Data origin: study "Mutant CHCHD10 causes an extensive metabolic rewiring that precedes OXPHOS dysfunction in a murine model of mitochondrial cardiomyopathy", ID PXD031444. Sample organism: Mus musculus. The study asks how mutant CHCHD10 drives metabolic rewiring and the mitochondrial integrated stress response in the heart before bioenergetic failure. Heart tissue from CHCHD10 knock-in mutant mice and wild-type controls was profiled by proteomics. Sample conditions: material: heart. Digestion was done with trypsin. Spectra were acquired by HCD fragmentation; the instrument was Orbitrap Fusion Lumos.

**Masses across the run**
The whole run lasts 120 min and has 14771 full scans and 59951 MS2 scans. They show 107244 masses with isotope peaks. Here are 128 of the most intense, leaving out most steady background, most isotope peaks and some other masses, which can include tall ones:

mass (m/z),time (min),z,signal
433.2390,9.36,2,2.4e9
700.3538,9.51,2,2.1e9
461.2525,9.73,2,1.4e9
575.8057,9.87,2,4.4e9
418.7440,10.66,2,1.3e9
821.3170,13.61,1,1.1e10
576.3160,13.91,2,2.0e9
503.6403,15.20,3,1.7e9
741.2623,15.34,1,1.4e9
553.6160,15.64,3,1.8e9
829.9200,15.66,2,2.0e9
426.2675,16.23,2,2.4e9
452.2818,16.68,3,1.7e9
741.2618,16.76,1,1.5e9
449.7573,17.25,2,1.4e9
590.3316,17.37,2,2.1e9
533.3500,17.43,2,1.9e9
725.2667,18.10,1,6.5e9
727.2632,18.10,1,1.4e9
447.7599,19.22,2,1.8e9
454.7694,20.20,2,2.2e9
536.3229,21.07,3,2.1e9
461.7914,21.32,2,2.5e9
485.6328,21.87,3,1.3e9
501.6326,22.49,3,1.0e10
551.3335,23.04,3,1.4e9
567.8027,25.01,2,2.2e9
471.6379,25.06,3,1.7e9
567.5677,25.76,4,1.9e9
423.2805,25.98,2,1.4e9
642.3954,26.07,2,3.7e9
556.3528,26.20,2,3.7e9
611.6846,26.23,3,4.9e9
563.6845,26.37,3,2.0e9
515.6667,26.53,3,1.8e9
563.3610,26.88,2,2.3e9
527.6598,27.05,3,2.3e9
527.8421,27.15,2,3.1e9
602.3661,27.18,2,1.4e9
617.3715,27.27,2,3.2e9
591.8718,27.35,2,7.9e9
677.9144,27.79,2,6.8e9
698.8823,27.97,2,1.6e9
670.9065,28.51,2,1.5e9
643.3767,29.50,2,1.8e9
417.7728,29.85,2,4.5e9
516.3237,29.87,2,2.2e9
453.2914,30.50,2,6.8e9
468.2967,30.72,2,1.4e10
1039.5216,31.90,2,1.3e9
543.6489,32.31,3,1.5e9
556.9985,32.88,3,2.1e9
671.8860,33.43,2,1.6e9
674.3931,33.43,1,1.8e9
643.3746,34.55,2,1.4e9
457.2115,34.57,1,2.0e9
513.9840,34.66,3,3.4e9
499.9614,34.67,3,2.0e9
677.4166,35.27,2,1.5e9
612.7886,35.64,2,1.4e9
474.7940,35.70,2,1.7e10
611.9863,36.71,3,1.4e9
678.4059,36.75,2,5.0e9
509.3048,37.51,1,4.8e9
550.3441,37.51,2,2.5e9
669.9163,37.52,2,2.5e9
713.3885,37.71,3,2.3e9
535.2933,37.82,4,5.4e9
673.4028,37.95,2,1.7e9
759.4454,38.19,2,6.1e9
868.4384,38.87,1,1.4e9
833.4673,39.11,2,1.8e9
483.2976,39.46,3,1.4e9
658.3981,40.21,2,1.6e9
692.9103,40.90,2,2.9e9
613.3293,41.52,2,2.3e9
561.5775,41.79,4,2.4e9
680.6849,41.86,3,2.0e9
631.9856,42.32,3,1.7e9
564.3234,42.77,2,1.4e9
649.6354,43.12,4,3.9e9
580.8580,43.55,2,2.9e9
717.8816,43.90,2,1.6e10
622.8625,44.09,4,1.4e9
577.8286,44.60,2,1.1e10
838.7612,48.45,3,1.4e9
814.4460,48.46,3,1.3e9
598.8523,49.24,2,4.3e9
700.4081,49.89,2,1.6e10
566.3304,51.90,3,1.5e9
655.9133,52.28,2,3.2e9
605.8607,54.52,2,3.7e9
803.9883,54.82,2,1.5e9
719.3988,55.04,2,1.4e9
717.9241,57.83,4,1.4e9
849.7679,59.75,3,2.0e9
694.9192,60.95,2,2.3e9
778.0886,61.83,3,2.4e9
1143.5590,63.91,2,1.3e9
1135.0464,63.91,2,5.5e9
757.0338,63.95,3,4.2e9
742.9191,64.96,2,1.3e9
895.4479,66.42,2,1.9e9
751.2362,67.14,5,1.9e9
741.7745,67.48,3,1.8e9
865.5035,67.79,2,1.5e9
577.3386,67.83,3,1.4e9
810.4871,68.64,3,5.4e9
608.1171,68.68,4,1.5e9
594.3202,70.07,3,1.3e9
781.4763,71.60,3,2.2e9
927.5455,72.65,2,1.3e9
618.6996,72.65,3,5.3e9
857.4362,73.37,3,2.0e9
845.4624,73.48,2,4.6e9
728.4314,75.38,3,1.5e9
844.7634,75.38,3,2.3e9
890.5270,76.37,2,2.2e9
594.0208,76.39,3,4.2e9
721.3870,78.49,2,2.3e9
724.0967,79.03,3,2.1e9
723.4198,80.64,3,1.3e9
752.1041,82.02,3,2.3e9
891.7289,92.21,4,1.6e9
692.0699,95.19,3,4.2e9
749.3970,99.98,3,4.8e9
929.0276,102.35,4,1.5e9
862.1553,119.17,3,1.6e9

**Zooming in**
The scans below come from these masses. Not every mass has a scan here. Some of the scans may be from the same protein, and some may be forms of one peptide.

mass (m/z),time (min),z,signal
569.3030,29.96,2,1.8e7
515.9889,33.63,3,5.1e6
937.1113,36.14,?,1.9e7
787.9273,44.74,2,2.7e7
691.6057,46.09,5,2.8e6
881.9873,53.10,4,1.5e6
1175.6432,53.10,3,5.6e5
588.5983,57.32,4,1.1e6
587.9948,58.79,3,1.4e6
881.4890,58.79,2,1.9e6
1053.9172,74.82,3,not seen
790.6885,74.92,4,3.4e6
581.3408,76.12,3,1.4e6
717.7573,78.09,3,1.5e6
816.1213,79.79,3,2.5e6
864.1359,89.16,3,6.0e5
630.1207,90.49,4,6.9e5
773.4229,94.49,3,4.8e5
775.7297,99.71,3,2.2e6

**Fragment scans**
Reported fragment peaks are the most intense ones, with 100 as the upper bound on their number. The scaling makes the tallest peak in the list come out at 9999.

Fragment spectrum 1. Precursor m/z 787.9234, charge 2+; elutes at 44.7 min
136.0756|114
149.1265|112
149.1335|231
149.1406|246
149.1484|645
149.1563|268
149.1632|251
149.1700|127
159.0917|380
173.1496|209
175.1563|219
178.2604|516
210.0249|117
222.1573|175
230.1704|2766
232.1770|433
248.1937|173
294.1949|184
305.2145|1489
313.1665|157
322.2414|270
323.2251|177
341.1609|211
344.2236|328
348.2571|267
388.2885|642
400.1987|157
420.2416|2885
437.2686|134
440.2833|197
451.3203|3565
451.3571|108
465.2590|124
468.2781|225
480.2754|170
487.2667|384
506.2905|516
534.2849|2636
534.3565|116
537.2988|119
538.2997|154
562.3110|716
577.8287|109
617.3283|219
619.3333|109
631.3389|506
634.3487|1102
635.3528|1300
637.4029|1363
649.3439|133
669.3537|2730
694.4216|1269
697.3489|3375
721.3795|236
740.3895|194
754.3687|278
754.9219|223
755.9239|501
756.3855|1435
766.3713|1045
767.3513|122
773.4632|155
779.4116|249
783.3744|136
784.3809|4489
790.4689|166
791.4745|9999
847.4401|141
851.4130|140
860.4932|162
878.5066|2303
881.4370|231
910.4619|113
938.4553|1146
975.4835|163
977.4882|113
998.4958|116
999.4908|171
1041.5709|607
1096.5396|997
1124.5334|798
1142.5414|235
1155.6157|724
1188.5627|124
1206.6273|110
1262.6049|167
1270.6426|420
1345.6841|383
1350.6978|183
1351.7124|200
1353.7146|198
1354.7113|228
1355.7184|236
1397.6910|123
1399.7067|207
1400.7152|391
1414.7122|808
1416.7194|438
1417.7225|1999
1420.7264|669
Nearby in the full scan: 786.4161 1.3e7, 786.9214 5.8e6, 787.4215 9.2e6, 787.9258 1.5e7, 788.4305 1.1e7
Likeliest peptide: [TMTpro]-DNYSPGWK[TMTpro]
Conf.: good, 90%
Source protein: Bifunctional glutamate/proline--tRNA ligase (Eprs1, Q8CGC7)
Interpreted peaks: y(1) +K[TMTpro] 451.3203; y(2) +W 637.4029; y(3) +G 694.4216; y(4) +P 791.4745; y(5) +S 878.5066; y(6) +Y 1041.5709; y(7) +N 1155.6157; b(1) +[TMTpro]-D 420.2416; b(2) +N 534.2849; b(3) +Y 697.3489; b(4) +S 784.3809; b(5) +P 881.4370; b(6) +G 938.4553; b(7) +W 1124.5334; y(4)-H2O 773.4632; y(5)-H2O 860.4932; b(4)-H2O 766.3713; b(4)-NH3 767.3513; a(2) 506.2905; a(3) 669.3537; a(4) 756.3855; a(6) 910.4619; a(7) 1096.5396; precursor-NH3^2 779.4116; PGW internal 341.1609; Y immonium 136.0756; W immonium 159.0917; cleaved tag 305.2145

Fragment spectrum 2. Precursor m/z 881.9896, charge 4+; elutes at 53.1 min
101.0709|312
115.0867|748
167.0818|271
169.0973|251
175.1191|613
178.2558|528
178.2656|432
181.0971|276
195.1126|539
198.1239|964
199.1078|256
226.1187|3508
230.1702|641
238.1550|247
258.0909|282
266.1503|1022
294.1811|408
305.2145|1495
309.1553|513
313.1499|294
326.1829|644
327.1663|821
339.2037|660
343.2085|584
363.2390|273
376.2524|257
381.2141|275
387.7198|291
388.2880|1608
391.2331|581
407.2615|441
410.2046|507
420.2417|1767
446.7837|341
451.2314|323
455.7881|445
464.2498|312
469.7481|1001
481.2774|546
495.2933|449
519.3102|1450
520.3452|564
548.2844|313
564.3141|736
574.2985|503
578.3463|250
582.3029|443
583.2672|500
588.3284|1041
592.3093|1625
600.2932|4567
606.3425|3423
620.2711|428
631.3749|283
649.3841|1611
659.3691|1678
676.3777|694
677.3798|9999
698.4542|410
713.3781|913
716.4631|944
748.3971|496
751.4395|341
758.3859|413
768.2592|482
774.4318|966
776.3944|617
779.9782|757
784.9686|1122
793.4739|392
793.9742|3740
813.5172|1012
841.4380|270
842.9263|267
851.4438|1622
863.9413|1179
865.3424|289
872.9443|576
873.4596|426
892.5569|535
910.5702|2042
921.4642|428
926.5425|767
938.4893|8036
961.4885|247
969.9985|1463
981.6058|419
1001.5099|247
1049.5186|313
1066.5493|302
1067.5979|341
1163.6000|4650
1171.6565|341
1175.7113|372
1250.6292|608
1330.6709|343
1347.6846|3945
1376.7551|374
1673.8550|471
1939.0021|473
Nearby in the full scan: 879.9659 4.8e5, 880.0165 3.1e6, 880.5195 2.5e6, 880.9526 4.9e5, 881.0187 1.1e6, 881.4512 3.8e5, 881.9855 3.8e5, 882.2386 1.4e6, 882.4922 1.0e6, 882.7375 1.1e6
Likeliest peptide: [TMTpro]-DVSAPPPVSK[TMTpro]PPAPTQPSPQPQIPC[Carbamidomethyl]PAR
Conf.: firm, 99%
Source protein: Pyruvate dehydrogenase protein X component, mitochondrial (Pdhx, Q8BKZ9)
Interpreted peaks: y(1) +R 175.1191; y(3) +PA 343.2085; y(5) +PC[Carbamidomethyl] 600.2932; y(6) +I 713.3781; y(7) +Q 841.4380; y(8) +P 938.4893; y(8)^2 469.7481; y(9) +Q 1066.5493; y(10) +P 1163.6000; y(10)^2 582.3029; y(11) +S 1250.6292; y(12) +P 1347.6846; y(15) +PTQ 1673.8550; y(16)^2 +A 872.9443; y(17)^2 +P 921.4642; y(18) +P 1939.0021; y(18)^2 969.9985; b(1) +[TMTpro]-D 420.2417; b(2) +V 519.3102; b(3) +S 606.3425; b(4) +A 677.3798; b(5) +P 774.4318; b(8) +PPV 1067.5979; b(10)^2 +SK[TMTpro] 793.9742; b(13)^2 +PPA 926.5425; y(3)-NH3 326.1829; y(5)-NH3 583.2672; y(9)-NH3 1049.5186; y(16)-H2O^2 863.9413; y(18)-NH3^2 961.4885; b(3)-H2O 588.3284; b(4)-H2O 659.3691; b(10)-H2O^2 784.9686; a(3) 578.3463; a(4) 649.3841; AP internal 169.0973; PT-H2O internal 181.0971; PP internal 195.1126; QP-CO internal 198.1239; PT internal 199.1078; QP internal 226.1187; PC[Carbamidomethyl] internal 258.0909; APP internal 266.1503; PPV internal 294.1811; PTQ-H2O internal 309.1553; QPS internal 313.1499; PTQ internal 327.1663; PQI internal 339.2037; PPVS internal 381.2141; PPPV internal 391.2331; QPSP internal 410.2046; PQPQ internal 451.2314; PPAPT internal 464.2498; SK[TMTpro] internal 520.3452; PQPQI internal 564.3141; PPAPTQ internal 592.3093; K[TMTpro]PPA internal 698.4542; PVSK[TMTpro] internal 716.4631; PPVSK[TMTpro] internal 813.5172; PPPVSK[TMTpro] internal 910.5702; Q immonium 101.0709; cleaved tag 305.2145

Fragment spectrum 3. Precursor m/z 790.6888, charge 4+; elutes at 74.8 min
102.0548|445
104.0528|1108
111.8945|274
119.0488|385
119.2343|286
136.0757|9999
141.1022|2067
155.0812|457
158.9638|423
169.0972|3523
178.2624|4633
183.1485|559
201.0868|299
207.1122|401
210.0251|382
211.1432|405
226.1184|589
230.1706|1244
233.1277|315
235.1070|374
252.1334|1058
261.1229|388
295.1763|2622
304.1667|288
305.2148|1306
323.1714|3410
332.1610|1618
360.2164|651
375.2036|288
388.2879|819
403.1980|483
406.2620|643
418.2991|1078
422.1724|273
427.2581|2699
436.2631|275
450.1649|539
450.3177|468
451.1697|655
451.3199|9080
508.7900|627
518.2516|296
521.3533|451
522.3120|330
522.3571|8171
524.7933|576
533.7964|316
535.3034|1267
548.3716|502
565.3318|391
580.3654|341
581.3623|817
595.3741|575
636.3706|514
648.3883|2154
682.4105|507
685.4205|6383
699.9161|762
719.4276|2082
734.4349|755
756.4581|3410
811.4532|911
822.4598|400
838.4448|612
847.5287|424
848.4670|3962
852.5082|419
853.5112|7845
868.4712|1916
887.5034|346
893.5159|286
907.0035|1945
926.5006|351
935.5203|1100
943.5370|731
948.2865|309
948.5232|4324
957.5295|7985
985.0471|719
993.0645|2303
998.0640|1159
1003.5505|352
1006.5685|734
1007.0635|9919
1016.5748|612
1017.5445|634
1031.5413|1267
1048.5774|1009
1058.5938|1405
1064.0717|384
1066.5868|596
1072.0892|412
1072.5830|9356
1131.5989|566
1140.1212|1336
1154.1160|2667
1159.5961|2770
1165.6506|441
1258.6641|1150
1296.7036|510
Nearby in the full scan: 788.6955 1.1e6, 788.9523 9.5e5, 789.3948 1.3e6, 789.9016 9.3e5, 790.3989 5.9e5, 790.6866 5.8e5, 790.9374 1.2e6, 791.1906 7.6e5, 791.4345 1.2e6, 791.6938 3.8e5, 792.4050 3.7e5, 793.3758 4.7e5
Likeliest peptide: [TMTpro]-TELAEPIAIRPTSETVMYPAYAK[TMTpro]
Conf.: firm, 99%
Source protein: Bifunctional glutamate/proline--tRNA ligase (Eprs1, Q8CGC7)
Interpreted peaks: y(1) +K[TMTpro] 451.3199; y(2) +A 522.3571; y(3) +Y 685.4205; y(4) +A 756.4581; y(5) +P 853.5112; y(5)^2 427.2581; y(6) +Y 1016.5748; y(6)^2 508.7900; b(1) +[TMTpro]-T 406.2620; b(2) +E 535.3034; b(3) +L 648.3883; b(4) +A 719.4276; b(5) +E 848.4670; b(10)^2 699.9161; b(14)^2 907.0035; b(15)^2 +T 957.5295; b(16)^2 +V 1007.0635; b(17)^2 +M 1072.5830; b(18)^2 +Y 1154.1160; b(15)-H2O^2 948.5232; b(16)-H2O^2 998.0640; b(17)-NH3^2 1064.0717; PA-CO internal 141.1022; PA internal 169.0972; PI-CO internal 183.1485; AE internal 201.0868; AY-CO internal 207.1122; PI internal 211.1432; YP-CO internal 233.1277; AY internal 235.1070; YP internal 261.1229; TVM internal 332.1610; PAYA internal 403.1980; E immonium 102.0548; M immonium 104.0528; Y immonium 136.0757; cleaved tag 305.2148

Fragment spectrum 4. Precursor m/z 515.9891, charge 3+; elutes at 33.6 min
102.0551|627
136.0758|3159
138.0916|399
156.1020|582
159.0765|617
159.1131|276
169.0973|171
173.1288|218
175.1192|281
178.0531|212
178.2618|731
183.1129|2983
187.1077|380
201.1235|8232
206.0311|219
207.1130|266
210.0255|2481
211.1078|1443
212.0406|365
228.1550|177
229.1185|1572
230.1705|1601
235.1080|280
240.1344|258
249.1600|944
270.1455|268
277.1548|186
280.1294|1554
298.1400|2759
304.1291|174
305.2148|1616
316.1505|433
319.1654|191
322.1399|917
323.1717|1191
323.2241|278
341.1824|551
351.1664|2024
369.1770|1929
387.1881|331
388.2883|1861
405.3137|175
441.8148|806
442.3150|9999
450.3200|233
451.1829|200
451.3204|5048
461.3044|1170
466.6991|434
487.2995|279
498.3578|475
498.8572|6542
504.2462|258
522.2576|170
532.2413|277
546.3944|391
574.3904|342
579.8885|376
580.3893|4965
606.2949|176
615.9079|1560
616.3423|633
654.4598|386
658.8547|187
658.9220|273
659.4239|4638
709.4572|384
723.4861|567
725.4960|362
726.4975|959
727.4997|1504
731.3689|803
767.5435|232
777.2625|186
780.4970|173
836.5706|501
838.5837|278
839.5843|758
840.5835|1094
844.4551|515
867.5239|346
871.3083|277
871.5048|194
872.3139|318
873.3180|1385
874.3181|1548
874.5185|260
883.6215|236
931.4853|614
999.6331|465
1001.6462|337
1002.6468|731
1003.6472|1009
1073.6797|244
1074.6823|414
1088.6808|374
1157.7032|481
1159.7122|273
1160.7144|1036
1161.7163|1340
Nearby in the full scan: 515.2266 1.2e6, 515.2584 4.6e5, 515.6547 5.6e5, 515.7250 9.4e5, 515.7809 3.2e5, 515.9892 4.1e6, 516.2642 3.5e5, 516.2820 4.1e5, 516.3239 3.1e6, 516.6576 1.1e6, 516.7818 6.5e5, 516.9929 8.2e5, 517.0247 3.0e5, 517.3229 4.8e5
Likeliest peptide: unassigned

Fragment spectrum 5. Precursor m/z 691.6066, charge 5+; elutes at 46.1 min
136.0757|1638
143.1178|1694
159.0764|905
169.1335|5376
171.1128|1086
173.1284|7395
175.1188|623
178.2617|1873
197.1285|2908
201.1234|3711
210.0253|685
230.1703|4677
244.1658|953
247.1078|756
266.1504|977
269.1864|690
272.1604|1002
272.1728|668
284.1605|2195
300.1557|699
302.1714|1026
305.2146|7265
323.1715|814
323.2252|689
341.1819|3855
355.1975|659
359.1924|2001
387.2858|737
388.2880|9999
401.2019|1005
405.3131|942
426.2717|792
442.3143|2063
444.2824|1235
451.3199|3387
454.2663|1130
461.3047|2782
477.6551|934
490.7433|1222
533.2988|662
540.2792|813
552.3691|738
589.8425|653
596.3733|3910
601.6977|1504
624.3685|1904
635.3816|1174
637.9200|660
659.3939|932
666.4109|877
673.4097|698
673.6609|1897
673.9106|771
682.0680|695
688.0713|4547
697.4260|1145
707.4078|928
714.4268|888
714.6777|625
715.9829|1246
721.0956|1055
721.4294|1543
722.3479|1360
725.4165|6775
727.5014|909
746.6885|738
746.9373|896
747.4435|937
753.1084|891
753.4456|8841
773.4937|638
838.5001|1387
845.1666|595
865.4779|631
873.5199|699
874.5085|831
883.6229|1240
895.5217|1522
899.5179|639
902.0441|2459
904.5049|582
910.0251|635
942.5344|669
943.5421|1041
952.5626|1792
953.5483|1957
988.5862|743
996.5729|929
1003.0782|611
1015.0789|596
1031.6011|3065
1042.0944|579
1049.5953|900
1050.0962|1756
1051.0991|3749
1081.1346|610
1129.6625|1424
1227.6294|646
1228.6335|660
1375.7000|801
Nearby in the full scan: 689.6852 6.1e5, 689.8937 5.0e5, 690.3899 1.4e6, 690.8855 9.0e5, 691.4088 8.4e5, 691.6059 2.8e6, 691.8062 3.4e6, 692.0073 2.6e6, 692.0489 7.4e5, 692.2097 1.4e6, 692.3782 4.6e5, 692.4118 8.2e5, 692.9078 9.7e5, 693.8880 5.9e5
Likeliest peptide: SLTGIEYK[TMTpro]PVSATGAEDK[TMTpro]DK[TMTpro]K[TMTpro]
Conf.: firm, 99%
Source protein: Bifunctional glutamate/proline--tRNA ligase (Eprs1, Q8CGC7)
Interpreted peaks: y(1) +K[TMTpro] 451.3199; y(2) +K[TMTpro] 883.6229; y(2)^2 442.3143; y(4)^2 +K[TMTpro]D 715.9829; y(4)^3 477.6551; y(5)^2 +D 773.4937; y(8)^2 +GAE 902.0441; y(8)^3 601.6977; y(9)^2 +T 952.5626; y(9)^3 635.3816; y(11)^2 +SA 1031.6011; y(11)^3 688.0713; y(12)^2 +V 1081.1346; y(12)^3 721.0956; y(13)^2 +P 1129.6625; y(13)^3 753.4456; b(2) +SL 201.1234; b(3) +T 302.1714; b(4) +G 359.1924; b(3)-H2O 284.1605; b(4)-H2O 341.1819; b(5)-H2O 454.2663; b(8)-H2O^2 589.8425; a(2) 173.1284; LTG internal 272.1604; GIE internal 300.1557; PVSA internal 355.1975; TGIE internal 401.2019; EYK[TMTpro]-H2O internal 707.4078; EYK[TMTpro] internal 725.4165; IEYK[TMTpro] internal 838.5001; Y immonium 136.0757; cleaved tag 305.2146; y(12)^3+i 721.4294

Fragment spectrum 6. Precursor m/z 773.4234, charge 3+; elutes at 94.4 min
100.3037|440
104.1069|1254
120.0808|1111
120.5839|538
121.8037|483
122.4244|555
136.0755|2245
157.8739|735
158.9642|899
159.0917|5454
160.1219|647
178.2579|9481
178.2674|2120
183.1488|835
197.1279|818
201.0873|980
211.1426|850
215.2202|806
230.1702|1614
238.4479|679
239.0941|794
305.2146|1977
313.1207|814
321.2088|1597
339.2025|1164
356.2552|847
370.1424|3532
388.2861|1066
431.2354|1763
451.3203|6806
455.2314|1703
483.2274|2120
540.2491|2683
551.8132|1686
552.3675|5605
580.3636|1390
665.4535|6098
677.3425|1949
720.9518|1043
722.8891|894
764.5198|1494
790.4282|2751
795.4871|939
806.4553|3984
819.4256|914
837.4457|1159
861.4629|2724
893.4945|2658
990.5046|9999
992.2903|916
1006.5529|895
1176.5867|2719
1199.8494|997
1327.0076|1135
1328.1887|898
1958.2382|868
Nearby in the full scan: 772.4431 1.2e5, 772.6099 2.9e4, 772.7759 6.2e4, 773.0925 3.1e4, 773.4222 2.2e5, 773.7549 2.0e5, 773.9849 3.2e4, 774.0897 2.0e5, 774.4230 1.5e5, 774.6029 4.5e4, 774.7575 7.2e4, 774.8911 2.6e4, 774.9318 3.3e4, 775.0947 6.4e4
Likeliest peptide: [TMTpro]-EENLAEWYSQVITK[TMTpro]
Conf.: firm, 99%
Source protein: Bifunctional glutamate/proline--tRNA ligase (Eprs1, Q8CGC7)
Interpreted peaks: y(1) +K[TMTpro] 451.3203; y(2) +T 552.3675; y(3) +I 665.4535; y(4) +V 764.5198; b(3) +[TMTpro]-EEN 677.3425; b(4) +L 790.4282; b(5) +A 861.4629; b(6) +E 990.5046; b(7) +W 1176.5867; AE internal 201.0873; Y immonium 136.0755; W immonium 159.0917; cleaved tag 305.2146

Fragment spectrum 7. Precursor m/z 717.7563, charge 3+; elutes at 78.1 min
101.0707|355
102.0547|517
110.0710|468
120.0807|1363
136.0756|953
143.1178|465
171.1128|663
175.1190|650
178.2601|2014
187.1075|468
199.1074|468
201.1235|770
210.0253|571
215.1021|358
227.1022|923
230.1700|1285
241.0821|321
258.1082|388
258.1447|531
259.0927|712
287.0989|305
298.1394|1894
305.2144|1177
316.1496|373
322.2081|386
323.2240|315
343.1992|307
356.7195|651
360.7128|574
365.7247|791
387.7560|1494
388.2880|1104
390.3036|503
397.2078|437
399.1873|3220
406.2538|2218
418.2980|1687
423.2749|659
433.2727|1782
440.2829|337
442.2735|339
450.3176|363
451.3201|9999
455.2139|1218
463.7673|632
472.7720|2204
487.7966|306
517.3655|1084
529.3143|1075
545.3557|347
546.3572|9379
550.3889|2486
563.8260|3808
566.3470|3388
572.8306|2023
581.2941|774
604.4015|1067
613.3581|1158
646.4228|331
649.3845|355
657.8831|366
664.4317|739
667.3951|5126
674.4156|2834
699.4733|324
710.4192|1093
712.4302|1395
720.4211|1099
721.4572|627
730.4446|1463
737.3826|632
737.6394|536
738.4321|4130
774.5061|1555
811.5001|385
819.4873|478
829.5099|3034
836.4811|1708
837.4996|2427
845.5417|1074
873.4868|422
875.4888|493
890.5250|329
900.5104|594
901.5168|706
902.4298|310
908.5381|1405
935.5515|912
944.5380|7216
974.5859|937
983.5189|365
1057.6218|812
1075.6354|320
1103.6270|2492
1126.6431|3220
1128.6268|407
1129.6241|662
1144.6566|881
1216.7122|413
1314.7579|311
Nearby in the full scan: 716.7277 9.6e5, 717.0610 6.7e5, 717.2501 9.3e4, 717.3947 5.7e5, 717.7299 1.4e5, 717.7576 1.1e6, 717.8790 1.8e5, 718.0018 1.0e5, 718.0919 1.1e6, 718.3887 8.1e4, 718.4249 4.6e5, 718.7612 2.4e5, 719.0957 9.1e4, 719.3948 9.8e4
Likeliest peptide: [TMTpro]-QLPSVDISVAVATDK[TMTpro]
Conf.: firm, 99%
Source protein: Pyruvate dehydrogenase protein X component, mitochondrial (Pdhx, Q8BKZ9)
Interpreted peaks: y(1) +K[TMTpro] 451.3201; y(2) +D 566.3470; y(3) +T 667.3951; y(4) +A 738.4321; y(5) +V 837.4996; y(6) +A 908.5381; b(1) +[TMTpro]-Q 433.2727; b(2) +L 546.3572; b(4) +PS 730.4446; b(5) +V 829.5099; b(6) +D 944.5380; b(7) +I 1057.6218; b(8) +S 1144.6566; b(10) +VA 1314.7579; y(3)-H2O 649.3845; y(4)-H2O 720.4211; y(4)-H2O^2 360.7128; y(5)-H2O 819.4873; y(6)-H2O 890.5250; b(4)-H2O 712.4302; b(5)-H2O 811.5001; b(8)-H2O 1126.6431; VA-CO internal 143.1178; VA internal 171.1128; SV internal 187.1075; IS internal 201.1235; VD internal 215.1021; SVA internal 258.1447; DIS-H2O internal 298.1394; DIS internal 316.1496; AVAT internal 343.1992; PSVD internal 399.1873; Q immonium 101.0707; cleaved tag 305.2144

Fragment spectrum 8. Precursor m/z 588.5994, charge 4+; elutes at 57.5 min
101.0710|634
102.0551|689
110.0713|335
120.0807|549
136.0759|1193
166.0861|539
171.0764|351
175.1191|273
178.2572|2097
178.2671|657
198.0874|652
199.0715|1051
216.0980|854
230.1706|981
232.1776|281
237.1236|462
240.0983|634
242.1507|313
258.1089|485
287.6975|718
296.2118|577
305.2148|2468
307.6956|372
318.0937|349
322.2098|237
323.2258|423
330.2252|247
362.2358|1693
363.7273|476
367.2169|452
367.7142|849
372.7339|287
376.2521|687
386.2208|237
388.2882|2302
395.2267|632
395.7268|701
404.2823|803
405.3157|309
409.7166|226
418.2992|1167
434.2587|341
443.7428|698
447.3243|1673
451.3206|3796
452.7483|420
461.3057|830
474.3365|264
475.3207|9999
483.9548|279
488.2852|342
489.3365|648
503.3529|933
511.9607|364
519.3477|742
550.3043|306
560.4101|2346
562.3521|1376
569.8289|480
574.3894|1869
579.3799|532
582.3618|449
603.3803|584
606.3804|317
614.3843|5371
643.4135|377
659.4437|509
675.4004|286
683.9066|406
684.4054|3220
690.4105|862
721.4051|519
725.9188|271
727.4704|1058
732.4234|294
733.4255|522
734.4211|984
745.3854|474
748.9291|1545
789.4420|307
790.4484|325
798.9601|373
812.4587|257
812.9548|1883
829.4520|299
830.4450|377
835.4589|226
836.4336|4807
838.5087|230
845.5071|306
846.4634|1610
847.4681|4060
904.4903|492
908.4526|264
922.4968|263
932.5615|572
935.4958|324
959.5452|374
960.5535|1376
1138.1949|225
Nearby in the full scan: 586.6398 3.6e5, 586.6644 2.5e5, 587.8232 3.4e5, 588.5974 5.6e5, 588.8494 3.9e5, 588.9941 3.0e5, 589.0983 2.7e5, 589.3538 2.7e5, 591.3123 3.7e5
Likeliest peptide: [TMTpro]-LTSDDVK[TMTpro]EQIYK[TMTpro]
Conf.: firm, 99%
Source protein: Small ribosomal subunit protein uS15 (Rps13, P62301)
Interpreted peaks: y(1) +K[TMTpro] 451.3206; y(2) +Y 614.3843; y(2)^2 307.6956; y(3) +I 727.4704; b(1) +[TMTpro]-L 418.2992; b(2) +T 519.3477; b(3) +S 606.3804; b(4) +D 721.4051; b(5) +D 836.4336; b(6) +V 935.4958; b(7)^2 +K[TMTpro] 684.4054; b(8)^2 +E 748.9291; b(9)^2 +Q 812.9548; y(4)-NH3 838.5087; b(7)-H2O^2 675.4004; SDD internal 318.0937; K[TMTpro]EQ internal 690.4105; Q immonium 101.0710; E immonium 102.0551; Y immonium 136.0759; cleaved tag 305.2148

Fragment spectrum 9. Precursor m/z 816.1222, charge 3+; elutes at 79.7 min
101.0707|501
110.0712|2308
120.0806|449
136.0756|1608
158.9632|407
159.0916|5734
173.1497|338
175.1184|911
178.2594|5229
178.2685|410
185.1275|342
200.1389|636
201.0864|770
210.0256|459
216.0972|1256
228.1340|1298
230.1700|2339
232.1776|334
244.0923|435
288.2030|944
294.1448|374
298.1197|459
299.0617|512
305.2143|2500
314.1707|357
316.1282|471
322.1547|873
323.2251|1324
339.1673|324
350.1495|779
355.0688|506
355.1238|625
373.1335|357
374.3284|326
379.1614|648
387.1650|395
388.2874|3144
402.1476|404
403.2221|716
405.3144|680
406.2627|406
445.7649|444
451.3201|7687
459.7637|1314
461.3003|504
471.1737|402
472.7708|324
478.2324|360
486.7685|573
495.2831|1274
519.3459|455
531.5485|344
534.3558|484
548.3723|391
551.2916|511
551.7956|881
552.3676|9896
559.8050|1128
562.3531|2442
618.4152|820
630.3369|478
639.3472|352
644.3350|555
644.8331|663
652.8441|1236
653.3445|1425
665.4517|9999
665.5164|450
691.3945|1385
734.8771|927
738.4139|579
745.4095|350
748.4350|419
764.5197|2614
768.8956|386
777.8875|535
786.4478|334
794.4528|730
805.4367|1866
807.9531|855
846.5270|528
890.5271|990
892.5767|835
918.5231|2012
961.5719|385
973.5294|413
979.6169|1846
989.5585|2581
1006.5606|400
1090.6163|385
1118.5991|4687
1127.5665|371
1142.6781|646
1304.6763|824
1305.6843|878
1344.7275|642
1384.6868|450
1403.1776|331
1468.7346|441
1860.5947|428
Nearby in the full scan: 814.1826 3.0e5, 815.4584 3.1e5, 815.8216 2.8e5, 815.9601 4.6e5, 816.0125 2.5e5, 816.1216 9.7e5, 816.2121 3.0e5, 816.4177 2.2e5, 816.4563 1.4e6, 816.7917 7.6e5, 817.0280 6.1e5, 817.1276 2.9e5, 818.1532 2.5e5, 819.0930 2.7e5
Against scan 6, the neutral mass is about 128.10 Da heavier. Shared peaks include that scan's y(1), y(2), y(3) and y(4). Shifted by that mass: that scan's b(3) to 805.4367 (b(4) here), b(4) to 918.5231 (b(5) here), b(5) to 989.5585 (b(6) here), b(6) to 1118.5991 (b(7) here), b(7) to 1304.6763 (b(8) here).
Likeliest peptide: K[TMTpro]EENLAEWYSQVITK[TMTpro]
Conf.: firm, 99%
Source protein: Bifunctional glutamate/proline--tRNA ligase (Eprs1, Q8CGC7)
Interpreted peaks: y(1) +K[TMTpro] 451.3201; y(2) +T 552.3676; y(3) +I 665.4517; y(4) +V 764.5197; y(5) +Q 892.5767; y(6) +S 979.6169; y(7) +Y 1142.6781; b(2) +K[TMTpro]E 562.3531; b(3) +E 691.3945; b(4) +N 805.4367; b(4)^2 403.2221; b(5) +L 918.5231; b(5)^2 459.7637; b(6) +A 989.5585; b(6)^2 495.2831; b(7) +E 1118.5991; b(7)^2 559.8050; b(8) +W 1304.6763; b(8)^2 652.8441; b(10)^2 +YS 777.8875; b(6)-NH3^2 486.7685; b(7)-NH3^2 551.2916; b(8)-NH3^2 644.3350; a(1) 405.3144; a(2) 534.3558; a(5) 890.5271; LA internal 185.1275; NL-CO internal 200.1389; AE internal 201.0864; SQ internal 216.0972; NL internal 228.1340; EN internal 244.0923; EW-H2O internal 298.1197; LAE internal 314.1707; EW internal 316.1282; WY-CO internal 322.1547; WY internal 350.1495; EEN-H2O internal 355.1238; EEN internal 373.1335; YSQ internal 379.1614; AEW internal 387.1650; YSQV internal 478.2324; Q immonium 101.0707; Y immonium 136.0756; W immonium 159.0916; cleaved tag 305.2143; b(8)-NH3^2+i 644.8331; b(8)^2+i 653.3445; b(8)+i 1305.6843

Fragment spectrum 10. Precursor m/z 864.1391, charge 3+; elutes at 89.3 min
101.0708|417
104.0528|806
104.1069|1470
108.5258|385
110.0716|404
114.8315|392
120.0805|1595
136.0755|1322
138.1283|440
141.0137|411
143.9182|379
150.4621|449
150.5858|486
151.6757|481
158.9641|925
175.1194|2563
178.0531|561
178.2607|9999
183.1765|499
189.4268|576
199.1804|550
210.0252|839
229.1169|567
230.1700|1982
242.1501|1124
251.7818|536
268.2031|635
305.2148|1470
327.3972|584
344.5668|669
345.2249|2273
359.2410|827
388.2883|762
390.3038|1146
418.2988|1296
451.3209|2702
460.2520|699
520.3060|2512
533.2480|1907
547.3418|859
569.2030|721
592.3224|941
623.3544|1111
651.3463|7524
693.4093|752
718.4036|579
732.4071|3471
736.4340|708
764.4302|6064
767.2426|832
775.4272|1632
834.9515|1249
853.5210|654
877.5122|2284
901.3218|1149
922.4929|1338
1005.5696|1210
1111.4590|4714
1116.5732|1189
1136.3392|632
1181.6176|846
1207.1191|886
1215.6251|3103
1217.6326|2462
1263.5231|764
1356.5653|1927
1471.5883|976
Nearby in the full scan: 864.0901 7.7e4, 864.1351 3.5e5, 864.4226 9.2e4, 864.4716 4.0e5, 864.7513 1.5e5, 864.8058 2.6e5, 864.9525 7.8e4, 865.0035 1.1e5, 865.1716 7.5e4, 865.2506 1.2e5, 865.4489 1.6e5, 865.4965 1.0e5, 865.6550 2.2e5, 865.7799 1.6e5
Likeliest peptide: [TMTpro]-LENGGFPYEK[TMTpro]DLMEAIR
Conf.: fair, 80%
Source protein: Migration and invasion enhancer 1 (Mien1, Q9CQ86), if the peptide is right
Interpreted peaks: y(1) +R 175.1194; y(3) +AI 359.2410; y(6) +LME 732.4071; y(11)^2 834.9515; b(1) +[TMTpro]-L 418.2988; b(2) +E 547.3418; b(4) +NG 718.4036; b(5) +G 775.4272; b(6) +F 922.4929; b(14)^2 1116.5732; a(1) 390.3038; M immonium 104.0528; F immonium 120.0805; Y immonium 136.0755; cleaved tag 305.2148

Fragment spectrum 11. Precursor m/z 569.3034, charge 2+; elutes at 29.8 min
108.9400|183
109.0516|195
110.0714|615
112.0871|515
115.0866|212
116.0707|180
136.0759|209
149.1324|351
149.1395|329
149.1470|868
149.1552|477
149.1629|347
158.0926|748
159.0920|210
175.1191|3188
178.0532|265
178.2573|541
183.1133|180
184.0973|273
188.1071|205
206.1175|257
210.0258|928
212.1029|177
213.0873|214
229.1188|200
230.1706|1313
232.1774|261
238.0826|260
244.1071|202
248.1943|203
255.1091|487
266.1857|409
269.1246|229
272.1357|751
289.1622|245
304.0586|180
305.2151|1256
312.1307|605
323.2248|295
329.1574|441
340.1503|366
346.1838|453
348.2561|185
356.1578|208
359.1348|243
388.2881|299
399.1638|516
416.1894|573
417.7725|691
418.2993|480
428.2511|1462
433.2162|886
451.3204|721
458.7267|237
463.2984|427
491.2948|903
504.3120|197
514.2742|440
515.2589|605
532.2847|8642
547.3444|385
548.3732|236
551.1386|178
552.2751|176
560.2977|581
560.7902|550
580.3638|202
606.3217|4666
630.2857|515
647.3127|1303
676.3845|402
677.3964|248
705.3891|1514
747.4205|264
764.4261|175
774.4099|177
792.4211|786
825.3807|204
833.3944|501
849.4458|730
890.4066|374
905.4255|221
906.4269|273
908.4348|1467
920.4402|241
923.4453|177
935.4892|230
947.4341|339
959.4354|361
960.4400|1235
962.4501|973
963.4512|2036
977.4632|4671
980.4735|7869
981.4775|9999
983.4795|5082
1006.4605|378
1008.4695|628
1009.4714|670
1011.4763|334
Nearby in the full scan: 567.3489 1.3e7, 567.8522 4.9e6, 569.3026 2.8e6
Likeliest peptide: [TMTpro]-WDVSGNR
Conf.: firm, 99%
Source protein: Bifunctional glutamate/proline--tRNA ligase (Eprs1, Q8CGC7)
Interpreted peaks: y(1) +R 175.1191; y(2) +N 289.1622; y(3) +G 346.1838; y(4) +S 433.2162; y(5) +V 532.2847; y(6) +D 647.3127; b(1) +[TMTpro]-W 491.2948; b(2) +D 606.3217; b(3) +V 705.3891; b(4) +S 792.4211; b(5) +G 849.4458; y(1)-NH3 158.0926; y(2)-NH3 272.1357; y(3)-NH3 329.1574; y(4)-NH3 416.1894; y(5)-H2O 514.2742; y(5)-NH3 515.2589; y(6)-NH3 630.2857; b(4)-H2O 774.4099; a(1) 463.2984; a(3) 677.3964; a(4) 764.4261; precursor-H2O^2 560.2977; precursor-NH3^2 560.7902; R-NH3 immonium 112.0871; W immonium 159.0920; cleaved tag 305.2151

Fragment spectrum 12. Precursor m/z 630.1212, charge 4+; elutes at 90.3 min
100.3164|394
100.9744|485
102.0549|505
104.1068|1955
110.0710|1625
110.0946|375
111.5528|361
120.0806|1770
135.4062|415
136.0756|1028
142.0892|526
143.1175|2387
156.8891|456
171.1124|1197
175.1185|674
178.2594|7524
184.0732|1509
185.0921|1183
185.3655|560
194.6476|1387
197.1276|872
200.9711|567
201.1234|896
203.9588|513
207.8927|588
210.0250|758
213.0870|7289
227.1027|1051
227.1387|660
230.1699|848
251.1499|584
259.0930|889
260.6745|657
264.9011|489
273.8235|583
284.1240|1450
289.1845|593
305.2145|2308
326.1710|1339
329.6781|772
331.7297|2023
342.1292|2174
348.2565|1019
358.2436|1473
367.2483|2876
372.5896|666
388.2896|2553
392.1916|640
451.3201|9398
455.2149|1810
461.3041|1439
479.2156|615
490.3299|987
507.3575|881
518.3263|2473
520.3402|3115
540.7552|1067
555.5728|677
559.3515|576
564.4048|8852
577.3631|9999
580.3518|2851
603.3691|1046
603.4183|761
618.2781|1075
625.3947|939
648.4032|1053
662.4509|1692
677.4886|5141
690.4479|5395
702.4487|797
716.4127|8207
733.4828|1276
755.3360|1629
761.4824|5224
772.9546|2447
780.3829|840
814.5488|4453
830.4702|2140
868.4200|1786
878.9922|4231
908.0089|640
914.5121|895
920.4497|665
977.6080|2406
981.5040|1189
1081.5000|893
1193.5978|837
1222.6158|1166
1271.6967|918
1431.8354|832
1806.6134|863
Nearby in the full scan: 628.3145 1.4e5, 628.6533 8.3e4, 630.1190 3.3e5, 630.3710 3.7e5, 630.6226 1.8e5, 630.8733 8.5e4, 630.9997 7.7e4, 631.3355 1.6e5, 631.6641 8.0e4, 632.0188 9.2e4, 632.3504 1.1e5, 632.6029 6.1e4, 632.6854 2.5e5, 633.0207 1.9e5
Likeliest peptide: SK[TMTpro]GLAPDLPEDLYHLIK[TMTpro]
Conf.: firm, 99%
Source protein: Small ribosomal subunit protein uS15 (Rps13, P62301)
Interpreted peaks: y(1) +K[TMTpro] 451.3201; y(2) +I 564.4048; y(3) +L 677.4886; y(4) +H 814.5488; y(5) +Y 977.6080; y(7)^2 +DL 603.3691; y(9)^2 +PE 716.4127; y(10)^2 +L 772.9546; y(11)^2 +D 830.4702; y(12)^2 +P 878.9922; y(13)^2 +A 914.5121; b(2) +SK[TMTpro] 520.3402; b(2)^2 260.6745; b(3) +G 577.3631; b(3)^2 289.1845; b(4) +L 690.4479; b(5) +A 761.4824; b(3)-H2O 559.3515; a(4) 662.4509; GL-CO internal 143.1175; GL internal 171.1124; PD-CO internal 185.0921; PD internal 213.0870; PE internal 227.1027; HL internal 251.1499; APD internal 284.1240; PDL internal 326.1710; PED internal 342.1292; DLPE internal 455.2149; K[TMTpro]G internal 490.3299; K[TMTpro]GL internal 603.4183; PEDLY internal 618.2781; PEDLYH internal 755.3360; E immonium 102.0549; H immonium 110.0710; Y immonium 136.0756; cleaved tag 305.2145

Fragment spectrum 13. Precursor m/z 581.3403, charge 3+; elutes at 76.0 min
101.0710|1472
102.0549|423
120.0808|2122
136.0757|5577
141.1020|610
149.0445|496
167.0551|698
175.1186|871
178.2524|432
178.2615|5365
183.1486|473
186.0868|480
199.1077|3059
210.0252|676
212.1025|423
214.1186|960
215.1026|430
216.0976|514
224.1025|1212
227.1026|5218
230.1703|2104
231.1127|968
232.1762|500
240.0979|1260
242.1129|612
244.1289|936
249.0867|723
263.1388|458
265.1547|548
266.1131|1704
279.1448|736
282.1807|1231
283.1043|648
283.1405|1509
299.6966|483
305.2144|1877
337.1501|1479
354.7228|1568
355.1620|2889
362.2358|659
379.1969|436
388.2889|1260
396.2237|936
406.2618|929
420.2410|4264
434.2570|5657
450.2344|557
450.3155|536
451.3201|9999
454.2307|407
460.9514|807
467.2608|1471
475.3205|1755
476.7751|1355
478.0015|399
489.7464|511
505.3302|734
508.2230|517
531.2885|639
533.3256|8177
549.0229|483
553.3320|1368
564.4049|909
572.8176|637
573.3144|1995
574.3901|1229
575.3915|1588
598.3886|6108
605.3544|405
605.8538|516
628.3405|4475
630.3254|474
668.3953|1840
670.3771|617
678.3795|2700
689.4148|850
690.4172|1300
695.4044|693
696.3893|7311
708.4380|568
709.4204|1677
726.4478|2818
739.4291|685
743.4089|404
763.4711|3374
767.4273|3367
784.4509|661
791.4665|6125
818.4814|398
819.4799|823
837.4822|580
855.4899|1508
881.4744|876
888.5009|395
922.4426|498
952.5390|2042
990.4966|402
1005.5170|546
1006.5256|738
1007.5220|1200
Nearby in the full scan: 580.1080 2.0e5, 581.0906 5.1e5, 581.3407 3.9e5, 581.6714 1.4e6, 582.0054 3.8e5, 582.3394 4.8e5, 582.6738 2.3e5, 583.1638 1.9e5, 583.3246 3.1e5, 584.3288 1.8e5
Likeliest peptide: [TMTpro]-DLGSIIC[Carbamidomethyl]DIK[TMTpro]
Conf.: speculative, 25%
Source protein: Death effector domain-containing protein (Dedd, Q9Z1L3), if the peptide is right
Interpreted peaks: y(1) +K[TMTpro] 451.3201; y(2) +I 564.4049; y(5) +IC[Carbamidomethyl]D 952.5390; y(5)^2 476.7751; b(1) +[TMTpro]-D 420.2410; b(2) +L 533.3256; a(2) 505.3302; cleaved tag 305.2144
Probably mixed in: [TMTpro]-EFPIPEQFK[TMTpro], charge 3, m/z 581.67; its peaks: y(2) 598.3886; b(3) 678.3795; y(3) 726.4478; b(4) 791.4665; y(4) 855.4899

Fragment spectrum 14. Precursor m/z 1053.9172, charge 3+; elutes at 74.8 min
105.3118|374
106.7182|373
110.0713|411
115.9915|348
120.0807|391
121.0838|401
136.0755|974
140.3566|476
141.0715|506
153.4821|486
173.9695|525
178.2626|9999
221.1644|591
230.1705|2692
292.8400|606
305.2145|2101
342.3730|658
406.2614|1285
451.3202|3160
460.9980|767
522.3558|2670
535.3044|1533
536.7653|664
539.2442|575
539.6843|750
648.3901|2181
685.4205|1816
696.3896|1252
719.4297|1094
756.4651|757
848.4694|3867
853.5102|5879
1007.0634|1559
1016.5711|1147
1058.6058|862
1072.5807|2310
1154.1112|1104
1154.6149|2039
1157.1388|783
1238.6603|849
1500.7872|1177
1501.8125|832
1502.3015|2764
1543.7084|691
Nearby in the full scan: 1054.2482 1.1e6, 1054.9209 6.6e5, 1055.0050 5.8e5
The same neutral mass as scan 3, at another charge and at about the same time. Shared peaks include that scan's b(17)^2, b(18)^2, y(1), y(2), y(3), y(4), y(5) and y(6).
Likeliest peptide: [TMTpro]-TELAEPIAIRPTSETVMYPAYAK[TMTpro]
Conf.: firm, 99%
Source protein: Bifunctional glutamate/proline--tRNA ligase (Eprs1, Q8CGC7)
Interpreted peaks: y(1) +K[TMTpro] 451.3202; y(2) +A 522.3558; y(3) +Y 685.4205; y(4) +A 756.4651; y(5) +P 853.5102; y(6) +Y 1016.5711; b(1) +[TMTpro]-T 406.2614; b(2) +E 535.3044; b(3) +L 648.3901; b(4) +A 719.4297; b(5) +E 848.4694; b(7) +PI 1058.6058; b(16)^2 1007.0634; b(17)^2 +M 1072.5807; b(18)^2 +Y 1154.1112; Y immonium 136.0755; cleaved tag 305.2145; b(18)^2+i 1154.6149

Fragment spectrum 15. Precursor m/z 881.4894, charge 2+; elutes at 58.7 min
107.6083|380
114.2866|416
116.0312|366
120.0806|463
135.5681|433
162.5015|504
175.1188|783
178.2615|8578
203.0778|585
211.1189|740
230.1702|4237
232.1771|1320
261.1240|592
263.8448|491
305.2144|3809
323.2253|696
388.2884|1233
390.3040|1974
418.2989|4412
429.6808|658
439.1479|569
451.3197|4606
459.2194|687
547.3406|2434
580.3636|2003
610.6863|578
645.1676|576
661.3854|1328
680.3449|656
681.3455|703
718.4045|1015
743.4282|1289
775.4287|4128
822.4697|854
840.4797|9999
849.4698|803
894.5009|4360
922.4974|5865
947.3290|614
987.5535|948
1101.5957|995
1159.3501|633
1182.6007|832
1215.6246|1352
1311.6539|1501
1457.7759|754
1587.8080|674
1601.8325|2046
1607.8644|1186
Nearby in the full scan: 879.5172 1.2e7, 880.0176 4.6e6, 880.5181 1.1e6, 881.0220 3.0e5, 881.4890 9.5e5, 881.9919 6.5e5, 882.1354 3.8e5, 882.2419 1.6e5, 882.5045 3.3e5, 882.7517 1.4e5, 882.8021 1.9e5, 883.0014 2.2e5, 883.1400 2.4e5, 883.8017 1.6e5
Likeliest peptide: [TMTpro]-LENGGFPYEK[TMTpro]
Conf.: firm, 99%
Source protein: Migration and invasion enhancer 1 (Mien1, Q9CQ86)
Interpreted peaks: y(1) +K[TMTpro] 451.3197; y(2) +E 580.3636; y(3) +Y 743.4282; y(4) +P 840.4797; y(5) +F 987.5535; y(7) +GG 1101.5957; y(8) +N 1215.6246; b(1) +[TMTpro]-L 418.2989; b(2) +E 547.3406; b(3) +N 661.3854; b(4) +G 718.4045; b(5) +G 775.4287; b(6) +F 922.4974; b(8) +PY 1182.6007; b(9) +E 1311.6539; y(4)-H2O 822.4697; a(1) 390.3040; a(6) 894.5009; PY internal 261.1240; F immonium 120.0806; cleaved tag 305.2144

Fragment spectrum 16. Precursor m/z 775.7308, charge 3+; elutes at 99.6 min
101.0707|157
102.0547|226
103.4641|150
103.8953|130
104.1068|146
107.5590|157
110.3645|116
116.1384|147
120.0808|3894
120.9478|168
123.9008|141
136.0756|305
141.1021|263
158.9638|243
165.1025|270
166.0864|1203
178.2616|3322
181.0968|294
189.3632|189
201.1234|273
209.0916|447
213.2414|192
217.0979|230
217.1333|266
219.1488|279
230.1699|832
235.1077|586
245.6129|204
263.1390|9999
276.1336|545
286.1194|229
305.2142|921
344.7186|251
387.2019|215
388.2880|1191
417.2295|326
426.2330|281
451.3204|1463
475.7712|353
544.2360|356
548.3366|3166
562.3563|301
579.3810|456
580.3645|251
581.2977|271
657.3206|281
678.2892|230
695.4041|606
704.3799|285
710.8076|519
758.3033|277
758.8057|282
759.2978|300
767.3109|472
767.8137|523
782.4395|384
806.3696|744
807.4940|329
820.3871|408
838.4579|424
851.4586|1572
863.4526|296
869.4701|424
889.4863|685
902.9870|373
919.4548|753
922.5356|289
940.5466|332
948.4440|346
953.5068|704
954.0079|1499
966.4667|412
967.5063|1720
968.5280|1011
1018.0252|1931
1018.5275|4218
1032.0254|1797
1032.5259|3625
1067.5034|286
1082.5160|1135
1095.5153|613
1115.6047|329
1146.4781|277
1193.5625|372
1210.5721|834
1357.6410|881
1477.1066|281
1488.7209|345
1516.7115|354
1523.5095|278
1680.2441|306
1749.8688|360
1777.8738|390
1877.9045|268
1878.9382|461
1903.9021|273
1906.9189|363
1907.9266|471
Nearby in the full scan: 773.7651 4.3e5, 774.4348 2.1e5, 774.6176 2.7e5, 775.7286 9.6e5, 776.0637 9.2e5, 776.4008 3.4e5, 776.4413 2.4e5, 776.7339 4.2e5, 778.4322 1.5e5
Likeliest peptide: K[TMTpro]DFSSVFQYLREEEPF
Conf.: fair, 80%
Other contenders: [TMTpro]-KDFSSVFQYLREEEPF (speculative, 20%)
Positional isomers that this scan does not fully resolve.
Source protein: 3-hydroxyisobutyrate dehydrogenase, mitochondrial (Hibadh, Q99L13)
Interpreted peaks for the first candidate: y(1) +F 166.0864; y(2) +P 263.1390; y(6) 806.3696; y(7) +L 919.4548; y(8) +Y 1082.5160; y(9) +Q 1210.5721; y(10) +F 1357.6410; b(2) +K[TMTpro]D 548.3366; b(3) +F 695.4041; b(4) +S 782.4395; b(5) +S 869.4701; b(6) +V 968.5280; b(7) +F 1115.6047; b(11)^2 838.4579; b(12)^2 +E 902.9870; b(13)^2 +E 967.5063; b(14)^2 +E 1032.0254; b(5)-H2O 851.4586; b(5)-H2O^2 426.2330; b(6)-H2O^2 475.7712; a(6) 940.5466; FS-H2O internal 217.0979; FS internal 235.1077; FQ internal 276.1336; REEE internal 544.2360; Q immonium 101.0707; E immonium 102.0547; F immonium 120.0808; Y immonium 136.0756; cleaved tag 305.2142; b(14)^2+i 1032.5259

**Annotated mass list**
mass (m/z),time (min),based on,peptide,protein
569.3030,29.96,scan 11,[TMTpro]-WDVSGNR,Eprs1
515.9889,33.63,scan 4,not assigned,-
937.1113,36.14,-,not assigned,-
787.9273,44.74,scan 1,[TMTpro]-DNYSPGWK[TMTpro],Eprs1
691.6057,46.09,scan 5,SLTGIEYK[TMTpro]PVSATGAEDK[TMTpro]DK[TMTpro]K[TMTpro],Eprs1
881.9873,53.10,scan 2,[TMTpro]-DVSAPPPVSK[TMTpro]PPAPTQPSPQPQIPC[Carbamidomethyl]PAR,Pdhx
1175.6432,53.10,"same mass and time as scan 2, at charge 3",[TMTpro]-DVSAPPPVSK[TMTpro]PPAPTQPSPQPQIPC[Carbamidomethyl]PAR,Pdhx
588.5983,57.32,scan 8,[TMTpro]-LTSDDVK[TMTpro]EQIYK[TMTpro],Rps13
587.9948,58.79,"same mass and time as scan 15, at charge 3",[TMTpro]-LENGGFPYEK[TMTpro],Mien1
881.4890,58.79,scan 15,[TMTpro]-LENGGFPYEK[TMTpro],Mien1
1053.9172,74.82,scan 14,[TMTpro]-TELAEPIAIRPTSETVMYPAYAK[TMTpro],Eprs1
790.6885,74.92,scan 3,[TMTpro]-TELAEPIAIRPTSETVMYPAYAK[TMTpro],Eprs1
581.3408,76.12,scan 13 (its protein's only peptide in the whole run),[TMTpro]-DLGSIIC[Carbamidomethyl]DIK[TMTpro] (only a guess),"Dedd, if the peptide is right (rests on one peptide)"
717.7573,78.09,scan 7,[TMTpro]-QLPSVDISVAVATDK[TMTpro],Pdhx
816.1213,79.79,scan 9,K[TMTpro]EENLAEWYSQVITK[TMTpro],Eprs1
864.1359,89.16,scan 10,[TMTpro]-LENGGFPYEK[TMTpro]DLMEAIR (uncertain),"Mien1, if the peptide is right"
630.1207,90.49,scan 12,SK[TMTpro]GLAPDLPEDLYHLIK[TMTpro],Rps13
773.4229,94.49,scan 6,[TMTpro]-EENLAEWYSQVITK[TMTpro],Eprs1
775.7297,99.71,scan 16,K[TMTpro]DFSSVFQYLREEEPF (site uncertain),Hibadh

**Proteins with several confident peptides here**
- Scans 1, 3, 5, 6, 9, 11 and 14: 6 peptides of Bifunctional glutamate/proline--tRNA ligase (Eprs1, Q8CGC7). These scans cover residues 167-173, 944-964, 1020-1034, 1110-1132 and 1347-1354 of its 1512 residues.
- Scans 2 and 7: 2 peptides of Pyruvate dehydrogenase protein X component, mitochondrial (Pdhx, Q8BKZ9). These scans cover residues 146-173 and 357-371 of its 501 residues.
- Scans 8 and 12: 2 peptides of Small ribosomal subunit protein uS15 (Rps13, P62301). These scans cover residues 28-39 and 77-93 of its 151 residues.